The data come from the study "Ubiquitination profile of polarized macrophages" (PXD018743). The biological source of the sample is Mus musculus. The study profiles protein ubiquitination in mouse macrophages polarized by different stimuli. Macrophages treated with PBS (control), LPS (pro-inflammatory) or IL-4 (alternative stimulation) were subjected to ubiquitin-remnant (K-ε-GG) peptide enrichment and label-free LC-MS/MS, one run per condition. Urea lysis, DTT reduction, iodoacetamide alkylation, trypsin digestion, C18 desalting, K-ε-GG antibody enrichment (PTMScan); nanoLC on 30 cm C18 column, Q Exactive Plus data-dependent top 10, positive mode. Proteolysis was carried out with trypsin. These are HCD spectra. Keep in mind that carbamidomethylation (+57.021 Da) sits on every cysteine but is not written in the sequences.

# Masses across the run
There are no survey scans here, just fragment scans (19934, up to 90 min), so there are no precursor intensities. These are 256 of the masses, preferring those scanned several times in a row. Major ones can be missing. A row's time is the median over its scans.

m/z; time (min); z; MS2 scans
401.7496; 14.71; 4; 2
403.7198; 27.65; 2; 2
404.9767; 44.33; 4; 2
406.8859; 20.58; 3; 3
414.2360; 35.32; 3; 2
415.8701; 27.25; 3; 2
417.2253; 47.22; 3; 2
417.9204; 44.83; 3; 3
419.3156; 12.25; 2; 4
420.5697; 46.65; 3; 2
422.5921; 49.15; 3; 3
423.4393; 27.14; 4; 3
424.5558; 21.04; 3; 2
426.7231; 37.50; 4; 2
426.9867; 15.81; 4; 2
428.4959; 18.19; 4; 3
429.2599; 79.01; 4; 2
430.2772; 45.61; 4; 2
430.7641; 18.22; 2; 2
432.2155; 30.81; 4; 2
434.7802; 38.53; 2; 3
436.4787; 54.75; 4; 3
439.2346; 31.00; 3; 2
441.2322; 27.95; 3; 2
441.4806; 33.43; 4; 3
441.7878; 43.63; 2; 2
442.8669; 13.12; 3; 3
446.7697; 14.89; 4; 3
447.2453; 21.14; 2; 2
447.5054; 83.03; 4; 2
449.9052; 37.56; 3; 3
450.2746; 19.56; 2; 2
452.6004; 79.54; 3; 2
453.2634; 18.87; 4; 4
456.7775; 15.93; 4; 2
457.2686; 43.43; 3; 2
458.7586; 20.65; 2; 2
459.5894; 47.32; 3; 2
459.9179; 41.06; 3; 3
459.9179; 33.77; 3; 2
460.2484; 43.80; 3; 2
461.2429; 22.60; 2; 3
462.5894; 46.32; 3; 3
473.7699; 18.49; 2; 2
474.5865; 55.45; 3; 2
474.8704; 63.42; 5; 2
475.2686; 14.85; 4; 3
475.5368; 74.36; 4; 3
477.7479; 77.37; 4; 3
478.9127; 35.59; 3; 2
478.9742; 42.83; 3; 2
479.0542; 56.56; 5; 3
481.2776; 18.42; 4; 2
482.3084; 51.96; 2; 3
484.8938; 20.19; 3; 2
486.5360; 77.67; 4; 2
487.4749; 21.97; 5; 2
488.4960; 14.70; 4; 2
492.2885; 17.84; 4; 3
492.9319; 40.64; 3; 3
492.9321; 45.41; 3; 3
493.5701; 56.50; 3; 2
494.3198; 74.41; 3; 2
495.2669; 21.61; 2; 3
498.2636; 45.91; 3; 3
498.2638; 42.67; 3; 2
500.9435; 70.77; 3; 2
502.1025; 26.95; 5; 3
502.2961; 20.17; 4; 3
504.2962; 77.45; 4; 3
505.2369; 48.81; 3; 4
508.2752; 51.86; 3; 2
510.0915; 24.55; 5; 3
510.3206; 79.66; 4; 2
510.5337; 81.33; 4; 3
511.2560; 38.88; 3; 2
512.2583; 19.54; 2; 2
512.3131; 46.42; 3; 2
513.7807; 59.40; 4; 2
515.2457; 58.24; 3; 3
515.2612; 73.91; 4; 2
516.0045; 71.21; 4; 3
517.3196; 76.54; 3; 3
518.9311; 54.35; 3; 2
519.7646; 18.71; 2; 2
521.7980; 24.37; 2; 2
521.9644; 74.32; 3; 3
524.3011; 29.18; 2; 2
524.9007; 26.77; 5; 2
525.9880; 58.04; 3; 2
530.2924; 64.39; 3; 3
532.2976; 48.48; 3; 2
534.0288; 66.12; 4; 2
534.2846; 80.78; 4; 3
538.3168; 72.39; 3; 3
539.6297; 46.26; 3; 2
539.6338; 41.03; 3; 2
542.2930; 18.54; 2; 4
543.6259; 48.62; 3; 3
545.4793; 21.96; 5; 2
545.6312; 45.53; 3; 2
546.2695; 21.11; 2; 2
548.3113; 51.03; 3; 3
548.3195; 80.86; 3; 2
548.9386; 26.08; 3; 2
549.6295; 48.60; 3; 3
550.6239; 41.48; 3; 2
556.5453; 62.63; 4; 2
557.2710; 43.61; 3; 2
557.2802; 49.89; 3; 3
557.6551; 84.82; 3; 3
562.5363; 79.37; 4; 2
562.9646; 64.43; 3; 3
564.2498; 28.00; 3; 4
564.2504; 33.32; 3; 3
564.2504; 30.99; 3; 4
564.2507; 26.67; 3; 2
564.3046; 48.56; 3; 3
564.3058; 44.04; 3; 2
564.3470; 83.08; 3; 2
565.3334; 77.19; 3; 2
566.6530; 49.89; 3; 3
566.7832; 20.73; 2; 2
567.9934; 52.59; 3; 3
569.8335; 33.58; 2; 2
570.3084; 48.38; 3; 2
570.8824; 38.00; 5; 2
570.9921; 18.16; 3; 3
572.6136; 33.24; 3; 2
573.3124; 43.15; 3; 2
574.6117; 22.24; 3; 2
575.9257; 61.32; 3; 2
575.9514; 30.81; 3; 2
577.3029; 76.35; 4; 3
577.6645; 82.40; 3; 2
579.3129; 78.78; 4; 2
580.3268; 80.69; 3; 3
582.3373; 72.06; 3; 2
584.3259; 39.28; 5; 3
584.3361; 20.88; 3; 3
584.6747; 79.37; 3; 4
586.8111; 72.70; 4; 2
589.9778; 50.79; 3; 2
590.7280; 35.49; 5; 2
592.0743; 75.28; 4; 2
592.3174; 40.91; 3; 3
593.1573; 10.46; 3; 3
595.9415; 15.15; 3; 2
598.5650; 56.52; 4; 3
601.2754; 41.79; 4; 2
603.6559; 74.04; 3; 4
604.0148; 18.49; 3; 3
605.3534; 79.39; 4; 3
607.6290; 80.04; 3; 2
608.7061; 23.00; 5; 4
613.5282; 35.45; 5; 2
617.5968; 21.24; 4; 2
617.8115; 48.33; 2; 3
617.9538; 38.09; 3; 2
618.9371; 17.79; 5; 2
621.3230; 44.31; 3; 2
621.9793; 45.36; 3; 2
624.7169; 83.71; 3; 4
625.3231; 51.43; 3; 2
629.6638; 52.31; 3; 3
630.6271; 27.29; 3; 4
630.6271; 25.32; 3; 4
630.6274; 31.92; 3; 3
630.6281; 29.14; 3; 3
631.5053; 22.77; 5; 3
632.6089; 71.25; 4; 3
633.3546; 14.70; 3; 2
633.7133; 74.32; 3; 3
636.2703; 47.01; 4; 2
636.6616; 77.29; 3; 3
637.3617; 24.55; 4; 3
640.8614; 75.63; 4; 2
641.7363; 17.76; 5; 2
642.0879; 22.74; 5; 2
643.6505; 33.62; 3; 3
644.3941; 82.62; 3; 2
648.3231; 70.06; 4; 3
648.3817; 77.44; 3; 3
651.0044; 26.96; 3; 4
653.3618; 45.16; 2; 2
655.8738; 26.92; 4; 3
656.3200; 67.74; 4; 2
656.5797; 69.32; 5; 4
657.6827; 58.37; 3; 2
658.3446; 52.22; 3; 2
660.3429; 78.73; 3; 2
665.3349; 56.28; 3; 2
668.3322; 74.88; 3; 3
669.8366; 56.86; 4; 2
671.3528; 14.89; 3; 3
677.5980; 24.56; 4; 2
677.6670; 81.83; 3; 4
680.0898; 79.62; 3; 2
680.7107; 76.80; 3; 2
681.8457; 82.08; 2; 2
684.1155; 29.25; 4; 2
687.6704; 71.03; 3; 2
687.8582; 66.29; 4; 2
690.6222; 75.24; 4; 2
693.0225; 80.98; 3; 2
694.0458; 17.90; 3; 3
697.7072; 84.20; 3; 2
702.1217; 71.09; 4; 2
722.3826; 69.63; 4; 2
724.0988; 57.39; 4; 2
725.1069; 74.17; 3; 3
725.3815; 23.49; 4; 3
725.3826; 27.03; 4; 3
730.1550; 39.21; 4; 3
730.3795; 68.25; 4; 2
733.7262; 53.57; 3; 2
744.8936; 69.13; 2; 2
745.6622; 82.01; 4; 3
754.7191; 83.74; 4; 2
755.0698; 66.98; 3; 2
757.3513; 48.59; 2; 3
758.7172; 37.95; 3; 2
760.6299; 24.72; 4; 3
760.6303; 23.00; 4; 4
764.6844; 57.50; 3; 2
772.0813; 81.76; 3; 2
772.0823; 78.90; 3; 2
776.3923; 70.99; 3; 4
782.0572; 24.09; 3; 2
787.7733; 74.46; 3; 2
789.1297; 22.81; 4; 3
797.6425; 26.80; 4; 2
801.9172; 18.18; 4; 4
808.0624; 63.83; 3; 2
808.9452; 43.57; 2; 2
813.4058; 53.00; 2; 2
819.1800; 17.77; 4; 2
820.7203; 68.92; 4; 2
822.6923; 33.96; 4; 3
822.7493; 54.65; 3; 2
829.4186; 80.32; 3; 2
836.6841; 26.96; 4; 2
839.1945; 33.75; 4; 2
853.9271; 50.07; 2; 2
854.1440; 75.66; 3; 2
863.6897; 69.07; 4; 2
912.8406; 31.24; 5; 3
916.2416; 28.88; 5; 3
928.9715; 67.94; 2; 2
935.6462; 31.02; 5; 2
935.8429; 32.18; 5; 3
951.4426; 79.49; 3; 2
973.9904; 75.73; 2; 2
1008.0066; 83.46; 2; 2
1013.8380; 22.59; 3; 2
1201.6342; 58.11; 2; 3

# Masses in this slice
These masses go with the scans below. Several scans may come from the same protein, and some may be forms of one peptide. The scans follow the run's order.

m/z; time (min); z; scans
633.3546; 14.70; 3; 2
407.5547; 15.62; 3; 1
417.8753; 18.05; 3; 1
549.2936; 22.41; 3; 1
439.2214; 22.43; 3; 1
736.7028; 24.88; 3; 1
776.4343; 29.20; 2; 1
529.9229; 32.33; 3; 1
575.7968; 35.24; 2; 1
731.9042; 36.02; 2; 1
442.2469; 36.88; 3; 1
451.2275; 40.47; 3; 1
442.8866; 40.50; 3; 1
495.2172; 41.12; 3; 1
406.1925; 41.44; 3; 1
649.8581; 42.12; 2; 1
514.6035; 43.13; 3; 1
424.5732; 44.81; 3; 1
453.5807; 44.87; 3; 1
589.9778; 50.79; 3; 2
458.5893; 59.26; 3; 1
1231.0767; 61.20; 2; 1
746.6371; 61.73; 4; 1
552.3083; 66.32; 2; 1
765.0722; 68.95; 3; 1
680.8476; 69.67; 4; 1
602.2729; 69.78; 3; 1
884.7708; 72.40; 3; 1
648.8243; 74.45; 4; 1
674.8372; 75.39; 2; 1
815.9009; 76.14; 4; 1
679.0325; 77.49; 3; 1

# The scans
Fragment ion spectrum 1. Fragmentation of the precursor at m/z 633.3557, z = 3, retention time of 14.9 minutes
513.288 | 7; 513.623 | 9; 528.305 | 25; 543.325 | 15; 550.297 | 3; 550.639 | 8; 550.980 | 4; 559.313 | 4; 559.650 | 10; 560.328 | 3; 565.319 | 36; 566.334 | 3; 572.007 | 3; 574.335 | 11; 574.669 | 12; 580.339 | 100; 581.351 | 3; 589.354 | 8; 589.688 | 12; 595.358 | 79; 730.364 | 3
Top hit: not identified

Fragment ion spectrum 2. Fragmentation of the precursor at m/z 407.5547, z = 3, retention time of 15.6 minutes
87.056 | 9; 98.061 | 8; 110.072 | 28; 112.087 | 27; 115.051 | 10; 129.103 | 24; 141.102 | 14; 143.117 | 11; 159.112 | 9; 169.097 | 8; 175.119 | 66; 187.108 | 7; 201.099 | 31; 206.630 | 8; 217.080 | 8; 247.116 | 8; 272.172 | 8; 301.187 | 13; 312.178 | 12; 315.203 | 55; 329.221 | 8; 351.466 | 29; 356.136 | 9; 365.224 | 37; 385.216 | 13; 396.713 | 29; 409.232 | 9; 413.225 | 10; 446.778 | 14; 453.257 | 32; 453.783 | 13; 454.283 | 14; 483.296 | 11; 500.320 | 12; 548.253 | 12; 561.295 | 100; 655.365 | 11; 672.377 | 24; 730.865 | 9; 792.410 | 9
Top hit: VSELHK[GG]THR [confident]
Source protein: Band 4.1-like protein 2 (Epb41l2, O70318)
Fragment ions: imm H at 110.072; imm R-NH3 at 112.087; a2 at 159.112; b2-H2O at 169.097; y1 at 175.119; b2 at 187.108; internal SE at 217.080; y2 at 312.178; y5(2+) at 396.713; y3 at 413.225; y6(2+) at 453.257; y8(2+) at 561.295; y4 at 655.365

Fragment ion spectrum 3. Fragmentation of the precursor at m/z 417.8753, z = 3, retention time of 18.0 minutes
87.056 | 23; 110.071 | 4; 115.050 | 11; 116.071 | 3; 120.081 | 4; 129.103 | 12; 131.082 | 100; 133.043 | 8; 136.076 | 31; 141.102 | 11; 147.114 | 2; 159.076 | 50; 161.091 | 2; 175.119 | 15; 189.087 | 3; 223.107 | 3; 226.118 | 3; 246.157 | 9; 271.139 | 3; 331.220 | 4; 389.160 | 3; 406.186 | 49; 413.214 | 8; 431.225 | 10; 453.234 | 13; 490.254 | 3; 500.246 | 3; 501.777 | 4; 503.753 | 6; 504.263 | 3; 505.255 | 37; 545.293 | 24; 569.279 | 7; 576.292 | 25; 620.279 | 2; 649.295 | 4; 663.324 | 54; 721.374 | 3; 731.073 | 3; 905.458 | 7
Top hit: SASTK[GG]SAVCAR [confident]
Source protein: DNA excision repair protein ERCC-6-like (Ercc6l, Q8BHK9)
Fragment ions: a2 at 131.082; imm C(cam) at 133.043; b2 at 159.076; internal ST-CO at 161.091; y1 at 175.119; internal ST at 189.087; y2 at 246.157; y3-NH3 at 389.160; y3 at 406.186; internal STK[GG]-H2O at 413.214; internal STK[GG] at 431.225; y7(2+) at 453.234; y8(2+) at 503.753; y4 at 505.255; y5 at 576.292; y6 at 663.324; y7 at 905.458

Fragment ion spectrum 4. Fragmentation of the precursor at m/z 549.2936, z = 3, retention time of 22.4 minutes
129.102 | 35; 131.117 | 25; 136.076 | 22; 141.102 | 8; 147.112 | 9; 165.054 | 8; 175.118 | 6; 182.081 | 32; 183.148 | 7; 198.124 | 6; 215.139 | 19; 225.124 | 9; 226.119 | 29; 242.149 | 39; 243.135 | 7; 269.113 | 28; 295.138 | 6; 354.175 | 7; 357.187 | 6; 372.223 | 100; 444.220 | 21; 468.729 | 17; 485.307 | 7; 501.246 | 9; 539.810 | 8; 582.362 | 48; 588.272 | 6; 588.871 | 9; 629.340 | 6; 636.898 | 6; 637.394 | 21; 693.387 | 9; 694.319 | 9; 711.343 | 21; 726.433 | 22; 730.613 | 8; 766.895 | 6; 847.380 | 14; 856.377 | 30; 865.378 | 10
Top hit: IEEHNAK[GG]QPLPQK [confident]
Source protein: Ketohexokinase (Khk, P97328)
Fragment ions: y1-H2O at 129.102; y1 at 147.112; a2 at 215.139; b2-H2O at 225.124; b2 at 243.135; y3 at 372.223; b7(2+) at 468.729; y4 at 485.307; y5 at 582.362; y10-NH3(2+) at 629.340; y6-NH3 at 693.387; b6 at 694.319; y12(2+) at 766.895

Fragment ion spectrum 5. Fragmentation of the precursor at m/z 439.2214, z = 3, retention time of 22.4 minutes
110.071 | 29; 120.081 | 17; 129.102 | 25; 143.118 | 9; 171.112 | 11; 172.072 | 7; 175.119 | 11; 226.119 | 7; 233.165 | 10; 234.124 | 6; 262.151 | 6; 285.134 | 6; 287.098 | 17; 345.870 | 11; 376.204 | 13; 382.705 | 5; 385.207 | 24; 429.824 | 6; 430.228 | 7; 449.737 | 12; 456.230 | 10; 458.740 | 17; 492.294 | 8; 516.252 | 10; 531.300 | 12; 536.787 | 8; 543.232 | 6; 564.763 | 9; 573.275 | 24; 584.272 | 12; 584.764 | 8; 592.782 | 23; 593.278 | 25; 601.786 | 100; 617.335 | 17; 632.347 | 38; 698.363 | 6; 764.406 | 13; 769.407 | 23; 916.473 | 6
Top hit: LGNDFHTNK[GG]R [confident]
Source protein: Small ribosomal subunit protein eS17 (Rps17, P63276)
Fragment ions: imm H at 110.071; imm F at 120.081; a2 at 143.118; b2 at 171.112; internal GN at 172.072; y1 at 175.119; internal FH at 285.134; internal GND at 287.098; y5-H2O(2+) at 376.204; y5(2+) at 385.207; y6-H2O(2+) at 449.737; y6(2+) at 458.740; y7(2+) at 516.252; y3 at 531.300; y8-NH3(2+) at 564.763; y8(2+) at 573.275; y9-H2O(2+) at 592.782; y9-NH3(2+) at 593.278; y9(2+) at 601.786; y4 at 632.347; y5 at 769.407; y6 at 916.473

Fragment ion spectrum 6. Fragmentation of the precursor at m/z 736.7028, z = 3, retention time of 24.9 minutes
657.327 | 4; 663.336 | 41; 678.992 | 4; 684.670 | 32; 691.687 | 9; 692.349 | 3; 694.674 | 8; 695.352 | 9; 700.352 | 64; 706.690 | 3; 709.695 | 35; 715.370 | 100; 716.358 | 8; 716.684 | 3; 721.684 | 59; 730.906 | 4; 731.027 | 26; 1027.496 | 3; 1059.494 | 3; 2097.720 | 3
Top hit: no confident match

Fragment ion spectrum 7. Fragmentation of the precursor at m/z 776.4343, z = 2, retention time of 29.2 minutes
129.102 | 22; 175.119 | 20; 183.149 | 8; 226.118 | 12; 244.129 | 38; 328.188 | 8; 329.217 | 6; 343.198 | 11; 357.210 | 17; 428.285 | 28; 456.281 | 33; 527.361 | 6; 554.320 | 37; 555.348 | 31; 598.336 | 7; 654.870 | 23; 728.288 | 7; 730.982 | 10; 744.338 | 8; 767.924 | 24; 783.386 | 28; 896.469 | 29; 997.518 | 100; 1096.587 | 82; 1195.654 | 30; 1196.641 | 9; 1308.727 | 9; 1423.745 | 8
Top hit: not identified

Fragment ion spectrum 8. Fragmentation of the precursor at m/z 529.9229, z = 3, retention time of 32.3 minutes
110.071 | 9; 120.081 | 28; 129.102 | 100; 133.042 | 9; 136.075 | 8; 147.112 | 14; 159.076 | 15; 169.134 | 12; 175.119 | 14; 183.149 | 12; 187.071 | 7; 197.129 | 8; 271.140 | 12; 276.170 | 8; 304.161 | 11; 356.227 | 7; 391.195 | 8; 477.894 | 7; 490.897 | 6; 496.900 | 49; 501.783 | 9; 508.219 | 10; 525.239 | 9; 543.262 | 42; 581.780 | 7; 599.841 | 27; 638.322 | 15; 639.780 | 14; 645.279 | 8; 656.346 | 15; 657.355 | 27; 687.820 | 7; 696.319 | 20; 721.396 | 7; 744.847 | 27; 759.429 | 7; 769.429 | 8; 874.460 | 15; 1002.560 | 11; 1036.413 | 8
Top hit: VPLK[GG]EFDHSNCK [confident]
Source protein: Leucine-rich repeat-containing protein 42 (Lrrc42, Q8R2U7)
Fragment ions: imm H at 110.071; imm F at 120.081; y1-H2O at 129.102; imm C(cam) at 133.042; y1 at 147.112; a2 at 169.134; b2 at 197.129; y11(3+) at 496.900; y4 at 508.219; y9(2+) at 639.780; y5 at 645.279; y10(2+) at 696.319; y11(2+) at 744.847; y8 at 1036.413

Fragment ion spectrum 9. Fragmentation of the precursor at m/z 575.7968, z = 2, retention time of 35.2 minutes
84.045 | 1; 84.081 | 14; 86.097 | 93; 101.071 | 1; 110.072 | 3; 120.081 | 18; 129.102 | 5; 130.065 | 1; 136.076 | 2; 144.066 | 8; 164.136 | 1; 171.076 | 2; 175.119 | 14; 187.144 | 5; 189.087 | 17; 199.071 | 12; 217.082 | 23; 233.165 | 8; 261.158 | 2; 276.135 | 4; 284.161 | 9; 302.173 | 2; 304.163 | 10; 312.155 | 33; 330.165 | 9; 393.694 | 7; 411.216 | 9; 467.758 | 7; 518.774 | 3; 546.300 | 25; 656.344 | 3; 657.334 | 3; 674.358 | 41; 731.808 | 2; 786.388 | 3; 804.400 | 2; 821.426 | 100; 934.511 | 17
Top hit: DTIFQK[GG]ER [confident]
Source protein: Protein kinase C delta type (Prkcd, P28867)
Fragment ions: imm E-H2O at 84.045; imm L/I at 86.097; imm Q at 101.071; imm F at 120.081; y1 at 175.119; a2 at 189.087; b2-H2O at 199.071; b2 at 217.082; internal IF-CO at 233.165; internal IF at 261.158; internal FQ at 276.135; a3 at 302.173; y2 at 304.163; b3-H2O at 312.155; b3 at 330.165; y5(2+) at 411.216; y6(2+) at 467.758; y3 at 546.300; y4-H2O at 656.344; y4-NH3 at 657.334; y4 at 674.358; y5-NH3 at 804.400; y5 at 821.426; y6 at 934.511

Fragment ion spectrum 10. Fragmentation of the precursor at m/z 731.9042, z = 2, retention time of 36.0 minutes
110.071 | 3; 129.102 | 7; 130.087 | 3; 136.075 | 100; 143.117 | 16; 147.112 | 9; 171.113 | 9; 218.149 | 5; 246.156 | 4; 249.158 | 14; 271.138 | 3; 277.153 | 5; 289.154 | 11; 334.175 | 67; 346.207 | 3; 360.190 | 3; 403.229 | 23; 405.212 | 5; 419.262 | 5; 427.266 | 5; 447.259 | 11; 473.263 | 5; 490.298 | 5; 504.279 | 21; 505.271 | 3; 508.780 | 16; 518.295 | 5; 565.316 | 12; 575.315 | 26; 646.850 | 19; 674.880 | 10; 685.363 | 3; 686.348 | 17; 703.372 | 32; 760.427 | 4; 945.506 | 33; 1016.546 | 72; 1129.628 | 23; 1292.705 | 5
Top hit: GLYIAK[GG]QATGGAAK [confident]
Source protein: Spartin (Spart, Q8R1X6)
Fragment ions: y1-H2O at 129.102; y1-NH3 at 130.087; imm Y at 136.075; a2 at 143.117; y1 at 147.112; b2 at 171.113; y2 at 218.149; internal LY-CO at 249.158; internal LY at 277.153; b3 at 334.175; y4 at 346.207; y5 at 403.229; a4 at 419.262; internal IAK[GG] at 427.266; b4 at 447.259; y9(2+) at 473.263; a5 at 490.298; y6 at 504.279; y10(2+) at 508.780; b5 at 518.295; y11(2+) at 565.316; y7 at 575.315; y12(2+) at 646.850; y8-H2O at 685.363; y8-NH3 at 686.348; y8 at 703.372; b6 at 760.427; y9 at 945.506; y10 at 1016.546; y11 at 1129.628; y12 at 1292.705

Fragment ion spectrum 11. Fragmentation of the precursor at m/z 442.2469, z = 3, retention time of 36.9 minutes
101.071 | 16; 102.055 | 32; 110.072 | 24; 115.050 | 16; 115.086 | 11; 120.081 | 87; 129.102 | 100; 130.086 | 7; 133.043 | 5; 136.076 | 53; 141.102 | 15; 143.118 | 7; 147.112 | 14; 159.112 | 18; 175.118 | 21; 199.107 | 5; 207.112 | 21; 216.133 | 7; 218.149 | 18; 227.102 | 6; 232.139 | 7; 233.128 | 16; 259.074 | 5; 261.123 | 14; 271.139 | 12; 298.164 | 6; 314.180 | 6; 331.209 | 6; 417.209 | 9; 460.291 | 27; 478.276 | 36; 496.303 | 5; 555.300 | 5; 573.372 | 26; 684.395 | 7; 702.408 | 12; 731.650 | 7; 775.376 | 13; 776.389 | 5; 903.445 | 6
Top hit: SKPYFELK[GG]AK [confident]
Source protein: SH3 domain-binding protein 5 (Sh3bp5, Q9Z131)
Fragment ions: imm E at 102.055; imm F at 120.081; y1-H2O at 129.102; y1-NH3 at 130.086; imm Y at 136.076; y1 at 147.112; b2-NH3 at 199.107; b2 at 216.133; y2 at 218.149; y3 at 460.291; y8(2+) at 555.300; y4 at 573.372; y5-H2O at 684.395; y5 at 702.408

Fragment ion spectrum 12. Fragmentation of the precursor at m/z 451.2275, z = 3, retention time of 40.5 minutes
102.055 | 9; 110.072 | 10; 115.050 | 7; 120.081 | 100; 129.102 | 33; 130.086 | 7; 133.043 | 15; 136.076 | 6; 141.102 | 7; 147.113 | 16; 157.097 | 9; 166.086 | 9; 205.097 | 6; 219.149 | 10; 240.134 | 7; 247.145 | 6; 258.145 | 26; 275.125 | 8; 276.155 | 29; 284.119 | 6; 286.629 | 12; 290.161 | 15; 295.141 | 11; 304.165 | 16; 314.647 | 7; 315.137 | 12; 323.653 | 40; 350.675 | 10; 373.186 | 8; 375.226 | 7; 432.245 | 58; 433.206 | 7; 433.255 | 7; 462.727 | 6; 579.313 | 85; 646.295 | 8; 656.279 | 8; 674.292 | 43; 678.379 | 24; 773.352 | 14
Top hit: CK[GG]DGVVFGVEK [confident]
Source protein: Proteasome subunit alpha type-3 (Psma3, O70435)
Fragment ions: imm E at 102.055; imm F at 120.081; y1-H2O at 129.102; y1-NH3 at 130.086; a1 at 133.043; y1 at 147.113; internal GV at 157.097; internal FG at 205.097; internal VF-CO at 219.149; internal VF at 247.145; y2-H2O at 258.145; y2 at 276.155; y5(2+) at 290.161; internal VFG at 304.165; y3 at 375.226; y4 at 432.245; internal FGVE at 433.206; y5 at 579.313; a5 at 646.295; b5-H2O at 656.279; b5 at 674.292; y6 at 678.379; b6 at 773.352

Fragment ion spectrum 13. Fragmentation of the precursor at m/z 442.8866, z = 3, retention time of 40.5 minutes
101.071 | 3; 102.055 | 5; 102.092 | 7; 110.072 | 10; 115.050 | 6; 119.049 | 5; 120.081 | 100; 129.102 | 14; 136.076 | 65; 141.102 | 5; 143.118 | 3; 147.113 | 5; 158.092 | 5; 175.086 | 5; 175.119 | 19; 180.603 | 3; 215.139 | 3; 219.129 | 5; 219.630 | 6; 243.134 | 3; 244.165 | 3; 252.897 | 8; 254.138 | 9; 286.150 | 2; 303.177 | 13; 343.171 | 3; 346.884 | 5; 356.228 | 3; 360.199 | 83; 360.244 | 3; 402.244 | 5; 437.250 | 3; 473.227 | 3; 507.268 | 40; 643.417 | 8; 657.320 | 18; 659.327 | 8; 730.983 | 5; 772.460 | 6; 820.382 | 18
Top hit: K[GG]LEDGYFGGAR [confident]
Source protein: Phosphorylase b kinase regulatory subunit alpha, liver isoform (Phka2, Q8BWJ3)
Fragment ions: imm E at 102.055; internal GG at 115.050; imm F at 120.081; imm Y at 136.076; y1-NH3 at 158.092; y1 at 175.119; y4(2+) at 180.603; internal LE-CO at 215.139; internal LE at 243.134; y5(2+) at 254.138; y3-NH3 at 286.150; y3 at 303.177; y4-NH3 at 343.171; b2 at 356.228; y4 at 360.199; y5 at 507.268; b5 at 657.320; b6 at 820.382

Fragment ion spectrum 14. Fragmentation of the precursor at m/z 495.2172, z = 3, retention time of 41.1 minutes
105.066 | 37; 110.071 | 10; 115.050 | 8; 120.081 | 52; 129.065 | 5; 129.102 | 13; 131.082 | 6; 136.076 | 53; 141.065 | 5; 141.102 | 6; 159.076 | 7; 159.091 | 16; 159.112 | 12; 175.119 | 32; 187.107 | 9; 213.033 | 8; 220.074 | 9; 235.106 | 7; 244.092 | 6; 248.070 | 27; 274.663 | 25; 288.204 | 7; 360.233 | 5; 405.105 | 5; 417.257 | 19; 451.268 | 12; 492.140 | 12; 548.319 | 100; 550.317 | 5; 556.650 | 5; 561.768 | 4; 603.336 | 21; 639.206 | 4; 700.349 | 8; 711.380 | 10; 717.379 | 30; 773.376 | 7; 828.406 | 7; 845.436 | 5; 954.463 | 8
Top hit: SCEDFQNWK[GG]R [confident]
Source protein: E3 ubiquitin-protein ligase RNF31 (Rnf31, Q924T7)
Fragment ions: imm F at 120.081; imm W at 159.091; y1 at 175.119; a2 at 220.074; b2 at 248.070; internal CED at 405.105; y2 at 417.257; b4 at 492.140; y3 at 603.336; b5 at 639.206; y4-NH3 at 700.349; y4 at 717.379; y5-NH3 at 828.406; y5 at 845.436

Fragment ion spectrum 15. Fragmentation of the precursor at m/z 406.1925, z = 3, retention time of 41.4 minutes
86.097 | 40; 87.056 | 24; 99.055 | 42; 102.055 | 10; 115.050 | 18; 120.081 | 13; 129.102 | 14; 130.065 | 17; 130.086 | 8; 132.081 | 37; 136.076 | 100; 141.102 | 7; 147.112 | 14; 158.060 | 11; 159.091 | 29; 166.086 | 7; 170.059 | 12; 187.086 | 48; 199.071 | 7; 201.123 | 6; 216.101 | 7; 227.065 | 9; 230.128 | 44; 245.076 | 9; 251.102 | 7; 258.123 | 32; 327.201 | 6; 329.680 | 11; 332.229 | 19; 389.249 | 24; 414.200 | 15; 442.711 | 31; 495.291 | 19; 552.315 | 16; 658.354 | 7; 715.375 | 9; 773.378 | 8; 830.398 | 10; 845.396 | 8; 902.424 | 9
Top hit: AWEDYYK[GG]K [confident]
Source protein: Far upstream element (FUSE) binding protein 3 (Fubp3, Q3TIX6)
Fragment ions: imm E at 102.055; y1-H2O at 129.102; y1-NH3 at 130.086; imm Y at 136.076; y1 at 147.112; imm W at 159.091; a2 at 230.128; b2 at 258.123; y2 at 389.249; y3 at 552.315; y4 at 715.375; y5 at 830.398

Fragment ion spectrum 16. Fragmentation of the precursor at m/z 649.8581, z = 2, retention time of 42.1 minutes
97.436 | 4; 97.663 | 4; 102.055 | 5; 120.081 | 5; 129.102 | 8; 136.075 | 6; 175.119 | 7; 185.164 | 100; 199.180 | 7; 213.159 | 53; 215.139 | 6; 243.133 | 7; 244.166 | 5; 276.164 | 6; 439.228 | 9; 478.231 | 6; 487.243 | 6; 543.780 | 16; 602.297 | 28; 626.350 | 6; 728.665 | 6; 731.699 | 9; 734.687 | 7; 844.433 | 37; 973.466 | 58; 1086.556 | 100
Top hit: VIIEK[GG]YYTR [confident]
Source protein: Small ribosomal subunit protein eS17 (Rps17, P63276)
Fragment ions: imm E at 102.055; imm Y at 136.075; y1 at 175.119; a2 at 185.164; b2 at 213.159; internal IE-CO at 215.139; internal IE at 243.133; y2 at 276.164; y3 at 439.228; y6-H2O(2+) at 478.231; y6(2+) at 487.243; y7(2+) at 543.780; y4 at 602.297; y5 at 844.433; y6 at 973.466; y7 at 1086.556

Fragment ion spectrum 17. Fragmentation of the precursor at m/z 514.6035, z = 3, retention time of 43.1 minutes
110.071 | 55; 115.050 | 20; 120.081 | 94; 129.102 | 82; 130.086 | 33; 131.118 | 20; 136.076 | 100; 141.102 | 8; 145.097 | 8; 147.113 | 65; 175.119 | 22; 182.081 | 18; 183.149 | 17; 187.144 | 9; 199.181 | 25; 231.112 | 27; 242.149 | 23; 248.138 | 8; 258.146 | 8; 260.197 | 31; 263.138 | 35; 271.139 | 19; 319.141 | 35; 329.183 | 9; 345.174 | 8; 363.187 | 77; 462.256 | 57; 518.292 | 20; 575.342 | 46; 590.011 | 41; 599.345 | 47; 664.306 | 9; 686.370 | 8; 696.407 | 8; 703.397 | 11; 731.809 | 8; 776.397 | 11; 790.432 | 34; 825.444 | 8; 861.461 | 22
Top hit: QFYK[GG]ASQLVSEK [confident]
Source protein: Endophilin-A2 (Sh3gl1, Q62419)
Fragment ions: imm F at 120.081; y1-H2O at 129.102; y1-NH3 at 130.086; imm Y at 136.076; y1 at 147.113; internal QL at 242.149; a2 at 248.138; y2-H2O at 258.146; internal SQL at 329.183; y3-H2O at 345.174; y3 at 363.187; y4 at 462.256; y5 at 575.342; b4-NH3 at 664.306; y6-NH3 at 686.370; y6 at 703.397; y7 at 790.432; y8 at 861.461

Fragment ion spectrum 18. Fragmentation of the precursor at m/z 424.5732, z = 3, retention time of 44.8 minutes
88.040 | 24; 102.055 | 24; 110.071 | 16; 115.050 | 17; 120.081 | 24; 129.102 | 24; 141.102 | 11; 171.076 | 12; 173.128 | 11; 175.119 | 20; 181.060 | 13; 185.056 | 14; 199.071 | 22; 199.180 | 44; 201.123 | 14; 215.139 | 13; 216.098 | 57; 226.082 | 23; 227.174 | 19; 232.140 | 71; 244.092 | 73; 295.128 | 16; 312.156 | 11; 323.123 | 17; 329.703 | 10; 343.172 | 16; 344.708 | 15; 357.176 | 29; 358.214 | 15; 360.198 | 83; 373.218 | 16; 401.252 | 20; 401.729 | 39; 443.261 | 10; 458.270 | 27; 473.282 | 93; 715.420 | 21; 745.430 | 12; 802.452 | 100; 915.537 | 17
Top hit: NEIISK[GG]LQGR [confident]
Source protein: Phosphorylase b kinase regulatory subunit alpha, liver isoform (Phka2, Q8BWJ3)
Fragment ions: imm E at 102.055; internal IS-CO at 173.128; y1 at 175.119; internal II-CO at 199.180; internal IS at 201.123; a2 at 216.098; b2-H2O at 226.082; internal II at 227.174; y2 at 232.140; b2 at 244.092; y3-NH3 at 343.172; b3 at 357.176; y5(2+) at 358.214; y3 at 360.198; y6(2+) at 401.729; internal ISK[GG] at 443.261; y7(2+) at 458.270; y4 at 473.282; y5 at 715.420; y6 at 802.452; y7 at 915.537

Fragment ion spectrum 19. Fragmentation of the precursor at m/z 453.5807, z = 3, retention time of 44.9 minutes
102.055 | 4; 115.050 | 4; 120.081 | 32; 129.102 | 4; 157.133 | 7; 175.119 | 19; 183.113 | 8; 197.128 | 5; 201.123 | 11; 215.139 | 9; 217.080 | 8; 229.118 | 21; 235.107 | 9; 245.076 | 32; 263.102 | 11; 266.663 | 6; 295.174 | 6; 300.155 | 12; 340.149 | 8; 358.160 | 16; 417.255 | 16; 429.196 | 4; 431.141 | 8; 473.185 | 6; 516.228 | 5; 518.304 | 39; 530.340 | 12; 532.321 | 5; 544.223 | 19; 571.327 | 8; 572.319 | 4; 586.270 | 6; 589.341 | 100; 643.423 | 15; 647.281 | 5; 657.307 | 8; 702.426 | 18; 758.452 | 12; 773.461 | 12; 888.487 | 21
Top hit: IDEIDAIATK[GG]R [confident]
Source protein: 26S proteasome regulatory subunit 6B (Psmc4, P54775)
Fragment ions: imm E at 102.055; y1 at 175.119; a2 at 201.123; internal DE-CO at 217.080; b2 at 229.118; internal DE at 245.076; y4(2+) at 295.174; internal IDA at 300.155; b3-H2O at 340.149; b3 at 358.160; y2 at 417.255; internal EIDA at 429.196; internal DEID at 473.185; y3 at 518.304; y4-H2O at 571.327; y4-NH3 at 572.319; b5 at 586.270; y4 at 589.341; b6 at 657.307; y5 at 702.426; y6 at 773.461; y7 at 888.487

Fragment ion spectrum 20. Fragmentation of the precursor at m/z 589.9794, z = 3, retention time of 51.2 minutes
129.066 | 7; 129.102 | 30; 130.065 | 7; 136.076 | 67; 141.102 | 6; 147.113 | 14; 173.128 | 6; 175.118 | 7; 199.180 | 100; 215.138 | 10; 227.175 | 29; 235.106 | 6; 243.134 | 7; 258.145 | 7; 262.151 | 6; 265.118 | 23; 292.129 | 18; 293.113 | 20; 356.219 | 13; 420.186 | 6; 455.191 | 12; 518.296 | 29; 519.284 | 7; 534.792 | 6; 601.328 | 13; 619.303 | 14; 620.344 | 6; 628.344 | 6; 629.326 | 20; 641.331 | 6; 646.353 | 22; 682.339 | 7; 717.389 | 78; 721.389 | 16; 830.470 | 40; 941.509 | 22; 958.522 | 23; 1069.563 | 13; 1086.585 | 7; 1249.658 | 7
Top hit: LIEYYQQLAQK[GG]EK [confident]
Source protein: Dynactin subunit 4 (Dctn4, Q8CBY8)
Fragment ions: y1-H2O at 129.102; imm Y at 136.076; y1 at 147.113; a2 at 199.180; internal IE-CO at 215.138; b2 at 227.175; internal IE at 243.134; y2-H2O at 258.145; internal EY-CO at 265.118; internal YQ at 292.129; internal EY at 293.113; b3 at 356.219; internal YQQ at 420.186; internal YYQ at 455.191; y3 at 518.296; b4 at 519.284; y8-H2O(2+) at 534.792; y4-H2O at 628.344; y4-NH3 at 629.326; y4 at 646.353; b5 at 682.339; y5 at 717.389; y6 at 830.470; y7-NH3 at 941.509; y7 at 958.522; y8-NH3 at 1069.563; y8 at 1086.585; y9 at 1249.658

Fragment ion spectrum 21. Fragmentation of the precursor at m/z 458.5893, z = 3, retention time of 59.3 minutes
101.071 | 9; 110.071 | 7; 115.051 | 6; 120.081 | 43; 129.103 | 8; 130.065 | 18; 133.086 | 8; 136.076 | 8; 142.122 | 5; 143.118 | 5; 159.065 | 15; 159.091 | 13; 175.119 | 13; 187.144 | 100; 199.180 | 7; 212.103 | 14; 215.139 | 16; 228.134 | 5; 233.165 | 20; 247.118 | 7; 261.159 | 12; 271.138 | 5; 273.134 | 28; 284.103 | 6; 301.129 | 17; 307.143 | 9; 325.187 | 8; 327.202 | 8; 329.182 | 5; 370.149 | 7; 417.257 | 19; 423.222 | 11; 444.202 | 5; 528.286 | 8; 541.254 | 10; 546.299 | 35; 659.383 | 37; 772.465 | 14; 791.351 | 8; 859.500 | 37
Top hit: TINWSLLEK[GG]R [confident]
Source protein: Protein kinase C delta type (Prkcd, P28867)
Fragment ions: imm W at 159.091; y1 at 175.119; a2 at 187.144; b2 at 215.139; internal IN at 228.134; internal NW-CO at 273.134; internal NW at 301.129; b3 at 329.182; y2 at 417.257; y3-H2O at 528.286; y3 at 546.299; y4 at 659.383; y5 at 772.465; y6 at 859.500

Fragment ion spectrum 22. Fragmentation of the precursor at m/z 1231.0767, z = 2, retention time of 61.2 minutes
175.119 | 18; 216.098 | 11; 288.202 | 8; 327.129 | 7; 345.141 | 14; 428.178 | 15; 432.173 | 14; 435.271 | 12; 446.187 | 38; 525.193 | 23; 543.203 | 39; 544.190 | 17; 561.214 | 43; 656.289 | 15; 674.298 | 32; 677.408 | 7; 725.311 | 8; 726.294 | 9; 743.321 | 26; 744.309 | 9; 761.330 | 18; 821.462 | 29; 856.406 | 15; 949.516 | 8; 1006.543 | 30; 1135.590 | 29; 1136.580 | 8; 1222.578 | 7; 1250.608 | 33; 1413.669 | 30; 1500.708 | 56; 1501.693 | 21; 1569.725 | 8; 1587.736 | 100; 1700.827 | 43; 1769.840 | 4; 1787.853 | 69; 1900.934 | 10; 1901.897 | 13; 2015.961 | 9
Top hit: [Acetyl]-STNTDLSLSSYDEGQGSK[GG]FIR [confident]
Source protein: HIG1 domain family member 1A, mitochondrial (Higd1a, Q9JLR9)
Fragment ions: y1 at 175.119; internal TN at 216.098; y2 at 288.202; b3-H2O at 327.129; b3 at 345.141; b4-H2O at 428.178; internal TNTD at 432.173; y3 at 435.271; b4 at 446.187; b5-H2O at 543.203; b5-NH3 at 544.190; b5 at 561.214; b6-H2O at 656.289; b6 at 674.298; y4 at 677.408; b7-H2O at 743.321; b7-NH3 at 744.309; b7 at 761.330; y6 at 821.462; b8-H2O at 856.406; y7 at 949.516; y8 at 1006.543; y9 at 1135.590; y10 at 1250.608; y11 at 1413.669; y12 at 1500.708; y13-H2O at 1569.725; y13 at 1587.736; y14 at 1700.827; y15-H2O at 1769.840; y15 at 1787.853; y16 at 1900.934; y17 at 2015.961

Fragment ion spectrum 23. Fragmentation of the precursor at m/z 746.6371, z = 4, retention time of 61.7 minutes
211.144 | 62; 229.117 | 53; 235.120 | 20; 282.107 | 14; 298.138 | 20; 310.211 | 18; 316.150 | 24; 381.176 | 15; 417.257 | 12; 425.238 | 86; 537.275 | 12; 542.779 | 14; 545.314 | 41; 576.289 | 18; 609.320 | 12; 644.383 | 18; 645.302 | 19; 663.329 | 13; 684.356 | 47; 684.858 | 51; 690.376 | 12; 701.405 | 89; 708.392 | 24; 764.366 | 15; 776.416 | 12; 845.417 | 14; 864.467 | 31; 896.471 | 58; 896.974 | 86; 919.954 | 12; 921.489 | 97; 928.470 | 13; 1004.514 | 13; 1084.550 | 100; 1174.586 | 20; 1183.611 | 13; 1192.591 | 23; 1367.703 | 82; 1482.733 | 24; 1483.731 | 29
Top hit: IDSIPHLNNSTPLVDPSVYGYGVQK[GG]R [confident]
Source protein: Far upstream element (FUSE) binding protein 3 (Fubp3, Q3TIX6)
Fragment ions: internal IP at 211.144; b2 at 229.117; internal PH at 235.120; b3-H2O at 298.138; internal PLV at 310.211; b3 at 316.150; y2 at 417.257; internal PLVD at 425.238; b10-H2O(2+) at 537.275; y8(2+) at 542.779; y3 at 545.314; internal PHLNN at 576.289; internal PLVDPS at 609.320; y4 at 644.383; y11(2+) at 684.356; y11(2+)+i at 684.858; y5 at 701.405; y6 at 864.467; y15(2+) at 896.471; y15(2+)+i at 896.974; y7 at 921.489; b9 at 1004.514; y8 at 1084.550; b11-H2O at 1174.586; y9 at 1183.611; b11 at 1192.591; y11 at 1367.703; y12 at 1482.733; y12+i at 1483.731

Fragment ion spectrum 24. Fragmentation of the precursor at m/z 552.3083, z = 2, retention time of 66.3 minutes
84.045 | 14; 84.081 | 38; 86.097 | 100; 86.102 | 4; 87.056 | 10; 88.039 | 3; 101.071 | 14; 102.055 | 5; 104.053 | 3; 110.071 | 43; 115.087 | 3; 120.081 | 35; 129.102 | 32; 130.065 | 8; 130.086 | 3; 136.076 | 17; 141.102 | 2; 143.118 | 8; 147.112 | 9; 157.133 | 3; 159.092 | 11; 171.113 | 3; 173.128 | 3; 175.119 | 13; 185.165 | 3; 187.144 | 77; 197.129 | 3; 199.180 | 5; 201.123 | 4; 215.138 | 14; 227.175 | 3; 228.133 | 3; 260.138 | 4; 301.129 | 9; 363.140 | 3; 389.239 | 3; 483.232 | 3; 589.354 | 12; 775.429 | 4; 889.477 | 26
Against scan 21, the neutral mass is about 270.14 Da lighter. Recurring here: scan 21's b2. Moved by the same mass: scan 21's y2 to 147.112 (y1 here), y4 to 389.239 (y3 here), y6 to 589.354 (y5 here).
Top hit: TINWSLLEK [fairly confident]
Source protein: Protein kinase C delta type (Prkcd, P28867)
Fragment ions: imm E-H2O at 84.045; imm K-NH3 at 84.081; imm L/I at 86.097; imm N at 87.056; imm E at 102.055; y1-H2O at 129.102; y1-NH3 at 130.086; y1 at 147.112; imm W at 159.092; internal SL-CO at 173.128; a2 at 187.144; b2-H2O at 197.129; internal LL-CO at 199.180; internal SL at 201.123; b2 at 215.138; internal LL at 227.175; internal IN at 228.133; internal NW at 301.129; y3 at 389.239; y5 at 589.354; y6 at 775.429; y7 at 889.477

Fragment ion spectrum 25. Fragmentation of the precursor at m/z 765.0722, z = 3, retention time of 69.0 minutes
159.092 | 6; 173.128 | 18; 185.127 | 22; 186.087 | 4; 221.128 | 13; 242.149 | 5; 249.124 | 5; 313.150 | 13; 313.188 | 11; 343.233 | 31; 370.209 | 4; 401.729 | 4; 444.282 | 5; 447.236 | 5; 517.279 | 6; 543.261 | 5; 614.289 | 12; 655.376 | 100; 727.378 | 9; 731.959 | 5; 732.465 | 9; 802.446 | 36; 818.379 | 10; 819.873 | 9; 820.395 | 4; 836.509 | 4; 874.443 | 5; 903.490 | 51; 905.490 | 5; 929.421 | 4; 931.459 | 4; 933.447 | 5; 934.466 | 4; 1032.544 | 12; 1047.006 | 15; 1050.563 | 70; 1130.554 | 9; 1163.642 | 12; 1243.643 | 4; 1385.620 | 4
Top hit: ALQGFK[GG]EGNALFTFPNTPVK [confident]
Source protein: Sulfide:quinone oxidoreductase, mitochondrial (Sqor, Q9R112)
Fragment ions: b2 at 185.127; internal QG at 186.087; internal FT-CO at 221.128; internal LQ at 242.149; internal FT at 249.124; internal PNT at 313.150; b3 at 313.188; y3 at 343.233; b4 at 370.209; y7(2+) at 401.729; y4 at 444.282; internal GFK[GG] at 447.236; b5 at 517.279; y6 at 655.376; y7 at 802.446; y8 at 903.490; y9-H2O at 1032.544; y9 at 1050.563; b10 at 1130.554; y10 at 1163.642; b11 at 1243.643

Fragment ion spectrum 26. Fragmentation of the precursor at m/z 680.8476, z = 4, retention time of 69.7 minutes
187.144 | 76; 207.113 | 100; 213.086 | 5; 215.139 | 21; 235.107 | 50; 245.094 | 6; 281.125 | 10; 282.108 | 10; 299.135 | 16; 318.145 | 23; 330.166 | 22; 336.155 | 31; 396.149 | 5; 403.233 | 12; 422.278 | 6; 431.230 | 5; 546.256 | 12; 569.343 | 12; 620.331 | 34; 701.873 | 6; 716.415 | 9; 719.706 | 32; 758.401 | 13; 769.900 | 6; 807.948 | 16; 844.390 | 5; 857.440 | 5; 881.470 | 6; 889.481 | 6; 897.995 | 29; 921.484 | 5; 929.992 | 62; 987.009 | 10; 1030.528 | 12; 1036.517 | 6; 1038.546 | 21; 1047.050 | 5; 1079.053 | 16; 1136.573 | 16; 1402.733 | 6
Top hit: AYTIDPSNPM[Oxidation]VLNHLANHFFFKK [confident]
Source protein: RNA polymerase-associated protein CTR9 homolog (Ctr9, Q62018)
Fragment ions: internal TI-CO at 187.144; a2 at 207.113; internal DP at 213.086; internal TI at 215.139; b2 at 235.107; internal PM[Oxidation] at 245.094; internal PSN-H2O at 281.125; internal PSN at 299.135; b3-H2O at 318.145; internal TID at 330.166; b3 at 336.155; y3 at 422.278; b4-H2O at 431.230; b5-H2O at 546.256; y4 at 569.343; y15(3+) at 620.331; y11(2+) at 701.873; y5 at 716.415; y18(3+) at 719.706; y13(2+) at 807.948; b8-H2O at 844.390; y14(2+) at 881.470; y15-CH4SO(2+) at 897.995; y15-NH3(2+) at 921.484; y15(2+) at 929.992; y16(2+) at 987.009; y17(2+) at 1030.528; y8 at 1038.546; y18-CH4SO(2+) at 1047.050; y18(2+) at 1079.053; y19(2+) at 1136.573; y11 at 1402.733

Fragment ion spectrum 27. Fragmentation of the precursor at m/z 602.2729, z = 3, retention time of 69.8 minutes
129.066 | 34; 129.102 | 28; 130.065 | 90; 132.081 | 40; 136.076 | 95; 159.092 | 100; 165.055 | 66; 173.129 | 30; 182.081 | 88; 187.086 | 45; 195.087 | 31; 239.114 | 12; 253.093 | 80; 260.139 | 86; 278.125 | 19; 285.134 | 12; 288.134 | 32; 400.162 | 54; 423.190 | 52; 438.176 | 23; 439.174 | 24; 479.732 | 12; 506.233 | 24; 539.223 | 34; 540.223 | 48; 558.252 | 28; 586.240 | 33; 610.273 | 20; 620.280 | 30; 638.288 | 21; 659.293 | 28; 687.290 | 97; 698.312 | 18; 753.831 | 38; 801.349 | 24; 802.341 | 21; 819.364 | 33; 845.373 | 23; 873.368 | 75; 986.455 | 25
Top hit: TWDHFWLNEGHTVY [fairly confident]
Source protein: Leukotriene A-4 hydrolase (Lta4h, P24527)
Fragment ions: imm Y at 136.076; imm W at 159.092; y1 at 182.081; internal GH at 195.087; internal HT at 239.114; internal DH at 253.093; a2 at 260.139; internal HF at 285.134; b2 at 288.134; internal DHF at 400.162; internal NEGH at 438.176; internal WDH at 439.174; b4 at 540.223; internal WDHF at 586.240; a5 at 659.293; b5 at 687.290; b12-H2O(2+) at 753.831; y7-H2O at 801.349; y7-NH3 at 802.341; y7 at 819.364; a6 at 845.373; b6 at 873.368; b7 at 986.455

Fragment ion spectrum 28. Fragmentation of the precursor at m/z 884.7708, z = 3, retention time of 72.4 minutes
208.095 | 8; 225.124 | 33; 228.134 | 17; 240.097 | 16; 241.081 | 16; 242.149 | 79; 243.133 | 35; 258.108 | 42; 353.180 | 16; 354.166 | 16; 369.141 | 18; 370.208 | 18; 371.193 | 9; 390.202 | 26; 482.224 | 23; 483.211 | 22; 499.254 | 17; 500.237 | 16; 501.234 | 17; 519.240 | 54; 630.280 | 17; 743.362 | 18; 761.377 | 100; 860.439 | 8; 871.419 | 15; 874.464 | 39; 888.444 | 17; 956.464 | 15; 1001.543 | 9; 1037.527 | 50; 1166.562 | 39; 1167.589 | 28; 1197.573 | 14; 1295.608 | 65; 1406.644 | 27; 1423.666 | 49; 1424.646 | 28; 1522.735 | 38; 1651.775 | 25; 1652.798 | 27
Top hit: LQQELEFLEVQEEYIK[GG]DEQK [confident]
Source protein: 26S proteasome regulatory subunit 6B (Psmc4, P54775)
Fragment ions: b2-NH3 at 225.124; internal VQ at 228.134; internal QE-H2O at 240.097; b2 at 242.149; internal EL at 243.133; internal QE at 258.108; b3-NH3 at 353.180; b3 at 370.208; internal QEL at 371.193; internal LEF at 390.202; b4-NH3 at 482.224; b4 at 499.254; internal QELE at 500.237; y4-H2O at 501.234; y4 at 519.240; y5-H2O at 743.362; y5 at 761.377; b7-NH3 at 871.419; y6 at 874.464; b7 at 888.444; y14(2+) at 956.464; y7 at 1037.527; y8 at 1166.562; y18-NH3(2+) at 1197.573; y9 at 1295.608; y10-NH3 at 1406.644; y10 at 1423.666; y11 at 1522.735; y12 at 1651.775

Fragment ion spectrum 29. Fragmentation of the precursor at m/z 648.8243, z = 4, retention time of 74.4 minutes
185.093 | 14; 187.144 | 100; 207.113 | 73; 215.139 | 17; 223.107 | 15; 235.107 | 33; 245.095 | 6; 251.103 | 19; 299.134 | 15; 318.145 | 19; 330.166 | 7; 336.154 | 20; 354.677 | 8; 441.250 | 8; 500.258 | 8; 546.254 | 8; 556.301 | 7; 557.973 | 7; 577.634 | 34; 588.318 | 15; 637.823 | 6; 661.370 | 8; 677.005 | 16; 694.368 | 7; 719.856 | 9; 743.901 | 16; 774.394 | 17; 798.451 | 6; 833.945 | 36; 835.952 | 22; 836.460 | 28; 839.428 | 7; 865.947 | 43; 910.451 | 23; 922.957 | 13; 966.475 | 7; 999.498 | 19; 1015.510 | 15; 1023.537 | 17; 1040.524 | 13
Compared with scan 26, the neutral mass is about 128.09 Da lighter. Recurring here: scan 26's b2 and b3. Moved by the same mass, divided by the ion's charge: that scan's y4 to 441.250 (y3 here), y5 to 588.318 (y4 here), y8 to 910.451 (y7 here), y11(2+) to 637.823 (y10(2+) here), y13(2+) to 743.901 (y12(2+) here).
Top hit: AYTIDPSNPM[Oxidation]VLNHLANHFFFK [confident]
Source protein: RNA polymerase-associated protein CTR9 homolog (Ctr9, Q62018)
Fragment ions: internal PS at 185.093; internal TI-CO at 187.144; a2 at 207.113; internal TI at 215.139; b2 at 235.107; internal PM[Oxidation] at 245.095; internal PSN at 299.134; b3-H2O at 318.145; internal TID at 330.166; b3 at 336.154; y5-NH3(2+) at 354.677; y3 at 441.250; b5-H2O at 546.254; y14(3+) at 577.634; y4 at 588.318; y10(2+) at 637.823; y17(3+) at 677.005; y11(2+) at 694.368; y12(2+) at 743.901; y14-CH4SO(2+) at 833.945; y6 at 839.428; y14(2+) at 865.947; y7 at 910.451; y15(2+) at 922.957; y16(2+) at 966.475; y8 at 1023.537

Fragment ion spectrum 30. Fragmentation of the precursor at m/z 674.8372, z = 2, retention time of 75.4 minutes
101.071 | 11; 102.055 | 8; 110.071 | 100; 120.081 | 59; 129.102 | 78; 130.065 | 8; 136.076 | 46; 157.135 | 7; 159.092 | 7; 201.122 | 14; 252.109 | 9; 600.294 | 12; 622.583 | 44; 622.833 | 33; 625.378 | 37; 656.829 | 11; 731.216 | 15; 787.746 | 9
Top hit: TVNMDYLSHIR [tentative]
Source protein: Replication factor C subunit 1 (Rfc1, P35601), if the peptide is right
Fragment ions: imm H at 110.071; imm Y at 136.076; b2 at 201.122; y5 at 625.378

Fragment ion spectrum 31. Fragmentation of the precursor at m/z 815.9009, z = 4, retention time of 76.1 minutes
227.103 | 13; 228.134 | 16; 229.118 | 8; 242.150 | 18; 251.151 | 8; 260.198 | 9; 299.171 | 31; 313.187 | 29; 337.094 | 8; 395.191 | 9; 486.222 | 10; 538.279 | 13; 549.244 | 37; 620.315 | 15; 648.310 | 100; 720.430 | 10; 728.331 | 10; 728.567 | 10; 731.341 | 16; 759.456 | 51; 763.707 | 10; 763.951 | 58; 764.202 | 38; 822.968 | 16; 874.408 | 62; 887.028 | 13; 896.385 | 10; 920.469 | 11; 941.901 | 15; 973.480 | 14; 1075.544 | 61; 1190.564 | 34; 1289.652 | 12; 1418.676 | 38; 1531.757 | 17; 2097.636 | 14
Top hit: RDNYVPEVSALDQEIIEVDPDTK[GG]EMLK [fairly confident]
Source protein: Small ribosomal subunit protein eS17 (Rps17, P63276)
Fragment ions: internal PE at 227.103; internal EV at 229.118; y2 at 260.198; internal LDQE at 486.222; y8(2+) at 538.279; b4 at 549.244; a5 at 620.315; b5 at 648.310; b6-NH3 at 728.331; b7 at 874.408; b8 at 973.480; y8 at 1075.544; y9 at 1190.564; y10 at 1289.652; y11 at 1418.676; y12 at 1531.757

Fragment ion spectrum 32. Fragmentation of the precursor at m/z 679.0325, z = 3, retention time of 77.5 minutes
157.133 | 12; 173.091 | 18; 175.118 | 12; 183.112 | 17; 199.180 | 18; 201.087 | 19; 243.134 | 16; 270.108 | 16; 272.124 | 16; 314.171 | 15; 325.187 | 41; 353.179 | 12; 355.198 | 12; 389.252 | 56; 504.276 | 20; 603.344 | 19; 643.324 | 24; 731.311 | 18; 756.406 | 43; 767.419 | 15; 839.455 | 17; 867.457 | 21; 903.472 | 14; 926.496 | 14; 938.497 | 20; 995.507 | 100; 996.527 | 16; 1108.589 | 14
Top hit: EAAVEALELLGATYVDK[GG]K with an M+1 precursor [confident]
Source protein: Protein fem-1 homolog A-A (Fem1aa, Q9Z2G1) (or a close relative)
Fragment ions: a2 at 173.091; b2 at 201.087; internal LE at 243.134; b3 at 272.124; internal EAL at 314.171; b4-H2O at 353.179; y2 at 389.252; y3 at 504.276; y4 at 603.344; y6 at 867.457; b9 at 926.496; y7 at 938.497; y8 at 995.507; y9 at 1108.589

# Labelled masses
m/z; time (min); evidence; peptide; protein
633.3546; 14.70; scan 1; unlabelled; -
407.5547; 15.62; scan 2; VSELHK[GG]THR; Epb41l2
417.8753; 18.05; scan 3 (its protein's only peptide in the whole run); SASTK[GG]SAVCAR; Ercc6l (rests on one peptide)
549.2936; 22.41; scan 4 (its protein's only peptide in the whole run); IEEHNAK[GG]QPLPQK; Khk (rests on one peptide)
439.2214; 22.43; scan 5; LGNDFHTNK[GG]R; Rps17
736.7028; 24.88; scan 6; unlabelled; -
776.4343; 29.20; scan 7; unlabelled; -
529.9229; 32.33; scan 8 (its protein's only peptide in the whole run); VPLK[GG]EFDHSNCK; Lrrc42 (rests on one peptide)
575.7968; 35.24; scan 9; DTIFQK[GG]ER; Prkcd
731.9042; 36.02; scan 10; GLYIAK[GG]QATGGAAK; Spart
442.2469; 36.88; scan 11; SKPYFELK[GG]AK; Sh3bp5
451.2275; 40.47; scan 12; CK[GG]DGVVFGVEK; Psma3
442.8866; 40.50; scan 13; K[GG]LEDGYFGGAR; Phka2
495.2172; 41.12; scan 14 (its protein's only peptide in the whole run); SCEDFQNWK[GG]R; Rnf31 (rests on one peptide)
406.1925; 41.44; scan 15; AWEDYYK[GG]K; Fubp3
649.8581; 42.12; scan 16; VIIEK[GG]YYTR; Rps17
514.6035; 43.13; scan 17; QFYK[GG]ASQLVSEK; Sh3gl1
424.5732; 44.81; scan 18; NEIISK[GG]LQGR; Phka2
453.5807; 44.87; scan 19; IDEIDAIATK[GG]R; Psmc4
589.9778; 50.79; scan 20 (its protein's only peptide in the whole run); LIEYYQQLAQK[GG]EK; Dctn4 (rests on one peptide)
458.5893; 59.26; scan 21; TINWSLLEK[GG]R; Prkcd
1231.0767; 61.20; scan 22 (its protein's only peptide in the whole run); [Acetyl]-STNTDLSLSSYDEGQGSK[GG]FIR; Higd1a (rests on one peptide)
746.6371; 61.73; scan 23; IDSIPHLNNSTPLVDPSVYGYGVQK[GG]R; Fubp3
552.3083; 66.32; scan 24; TINWSLLEK; Prkcd
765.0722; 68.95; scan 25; ALQGFK[GG]EGNALFTFPNTPVK; Sqor
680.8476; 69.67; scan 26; AYTIDPSNPM[Oxidation]VLNHLANHFFFKK; Ctr9
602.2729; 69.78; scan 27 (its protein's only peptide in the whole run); TWDHFWLNEGHTVY; Lta4h (rests on one peptide)
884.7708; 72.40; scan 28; LQQELEFLEVQEEYIK[GG]DEQK; Psmc4
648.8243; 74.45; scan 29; AYTIDPSNPM[Oxidation]VLNHLANHFFFK; Ctr9
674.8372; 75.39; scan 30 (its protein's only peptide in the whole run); TVNMDYLSHIR (only a guess); Rfc1, if the peptide is right (rests on one peptide)
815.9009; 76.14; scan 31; RDNYVPEVSALDQEIIEVDPDTK[GG]EMLK; Rps17
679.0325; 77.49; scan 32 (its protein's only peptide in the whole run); EAAVEALELLGATYVDK[GG]K with an M+1 precursor; Fem1aa (or a close relative) (rests on one peptide)

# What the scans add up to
- Scans 5, 16 and 31: 3 peptides of Small ribosomal subunit protein eS17 (Rps17, P63276). These scans cover residues 15-33 and 81-107 of its 135 residues.
- Scans 9, 21 and 24: 3 peptides of Protein kinase C delta type (Prkcd, P28867). These scans cover residues 217-224 and 603-612 of its 674 residues.
- Scans 13 and 18: 2 peptides of Phosphorylase b kinase regulatory subunit alpha, liver isoform (Phka2, Q8BWJ3). These scans cover residues 281-290 and 588-598 of its 1235 residues.
- Scans 15 and 23: 2 peptides of Far upstream element (FUSE) binding protein 3 (Fubp3, Q3TIX6). These scans cover residues 33-58 and 516-523 of its 575 residues.
- Scans 19 and 28: 2 peptides of 26S proteasome regulatory subunit 6B (Psmc4, P54775). These scans cover residues 47-66 and 264-274 of its 418 residues.
- Scans 26 and 29: 2 peptides of RNA polymerase-associated protein CTR9 homolog (Ctr9, Q62018). These scans cover residues 261-283 of its 1173 residues.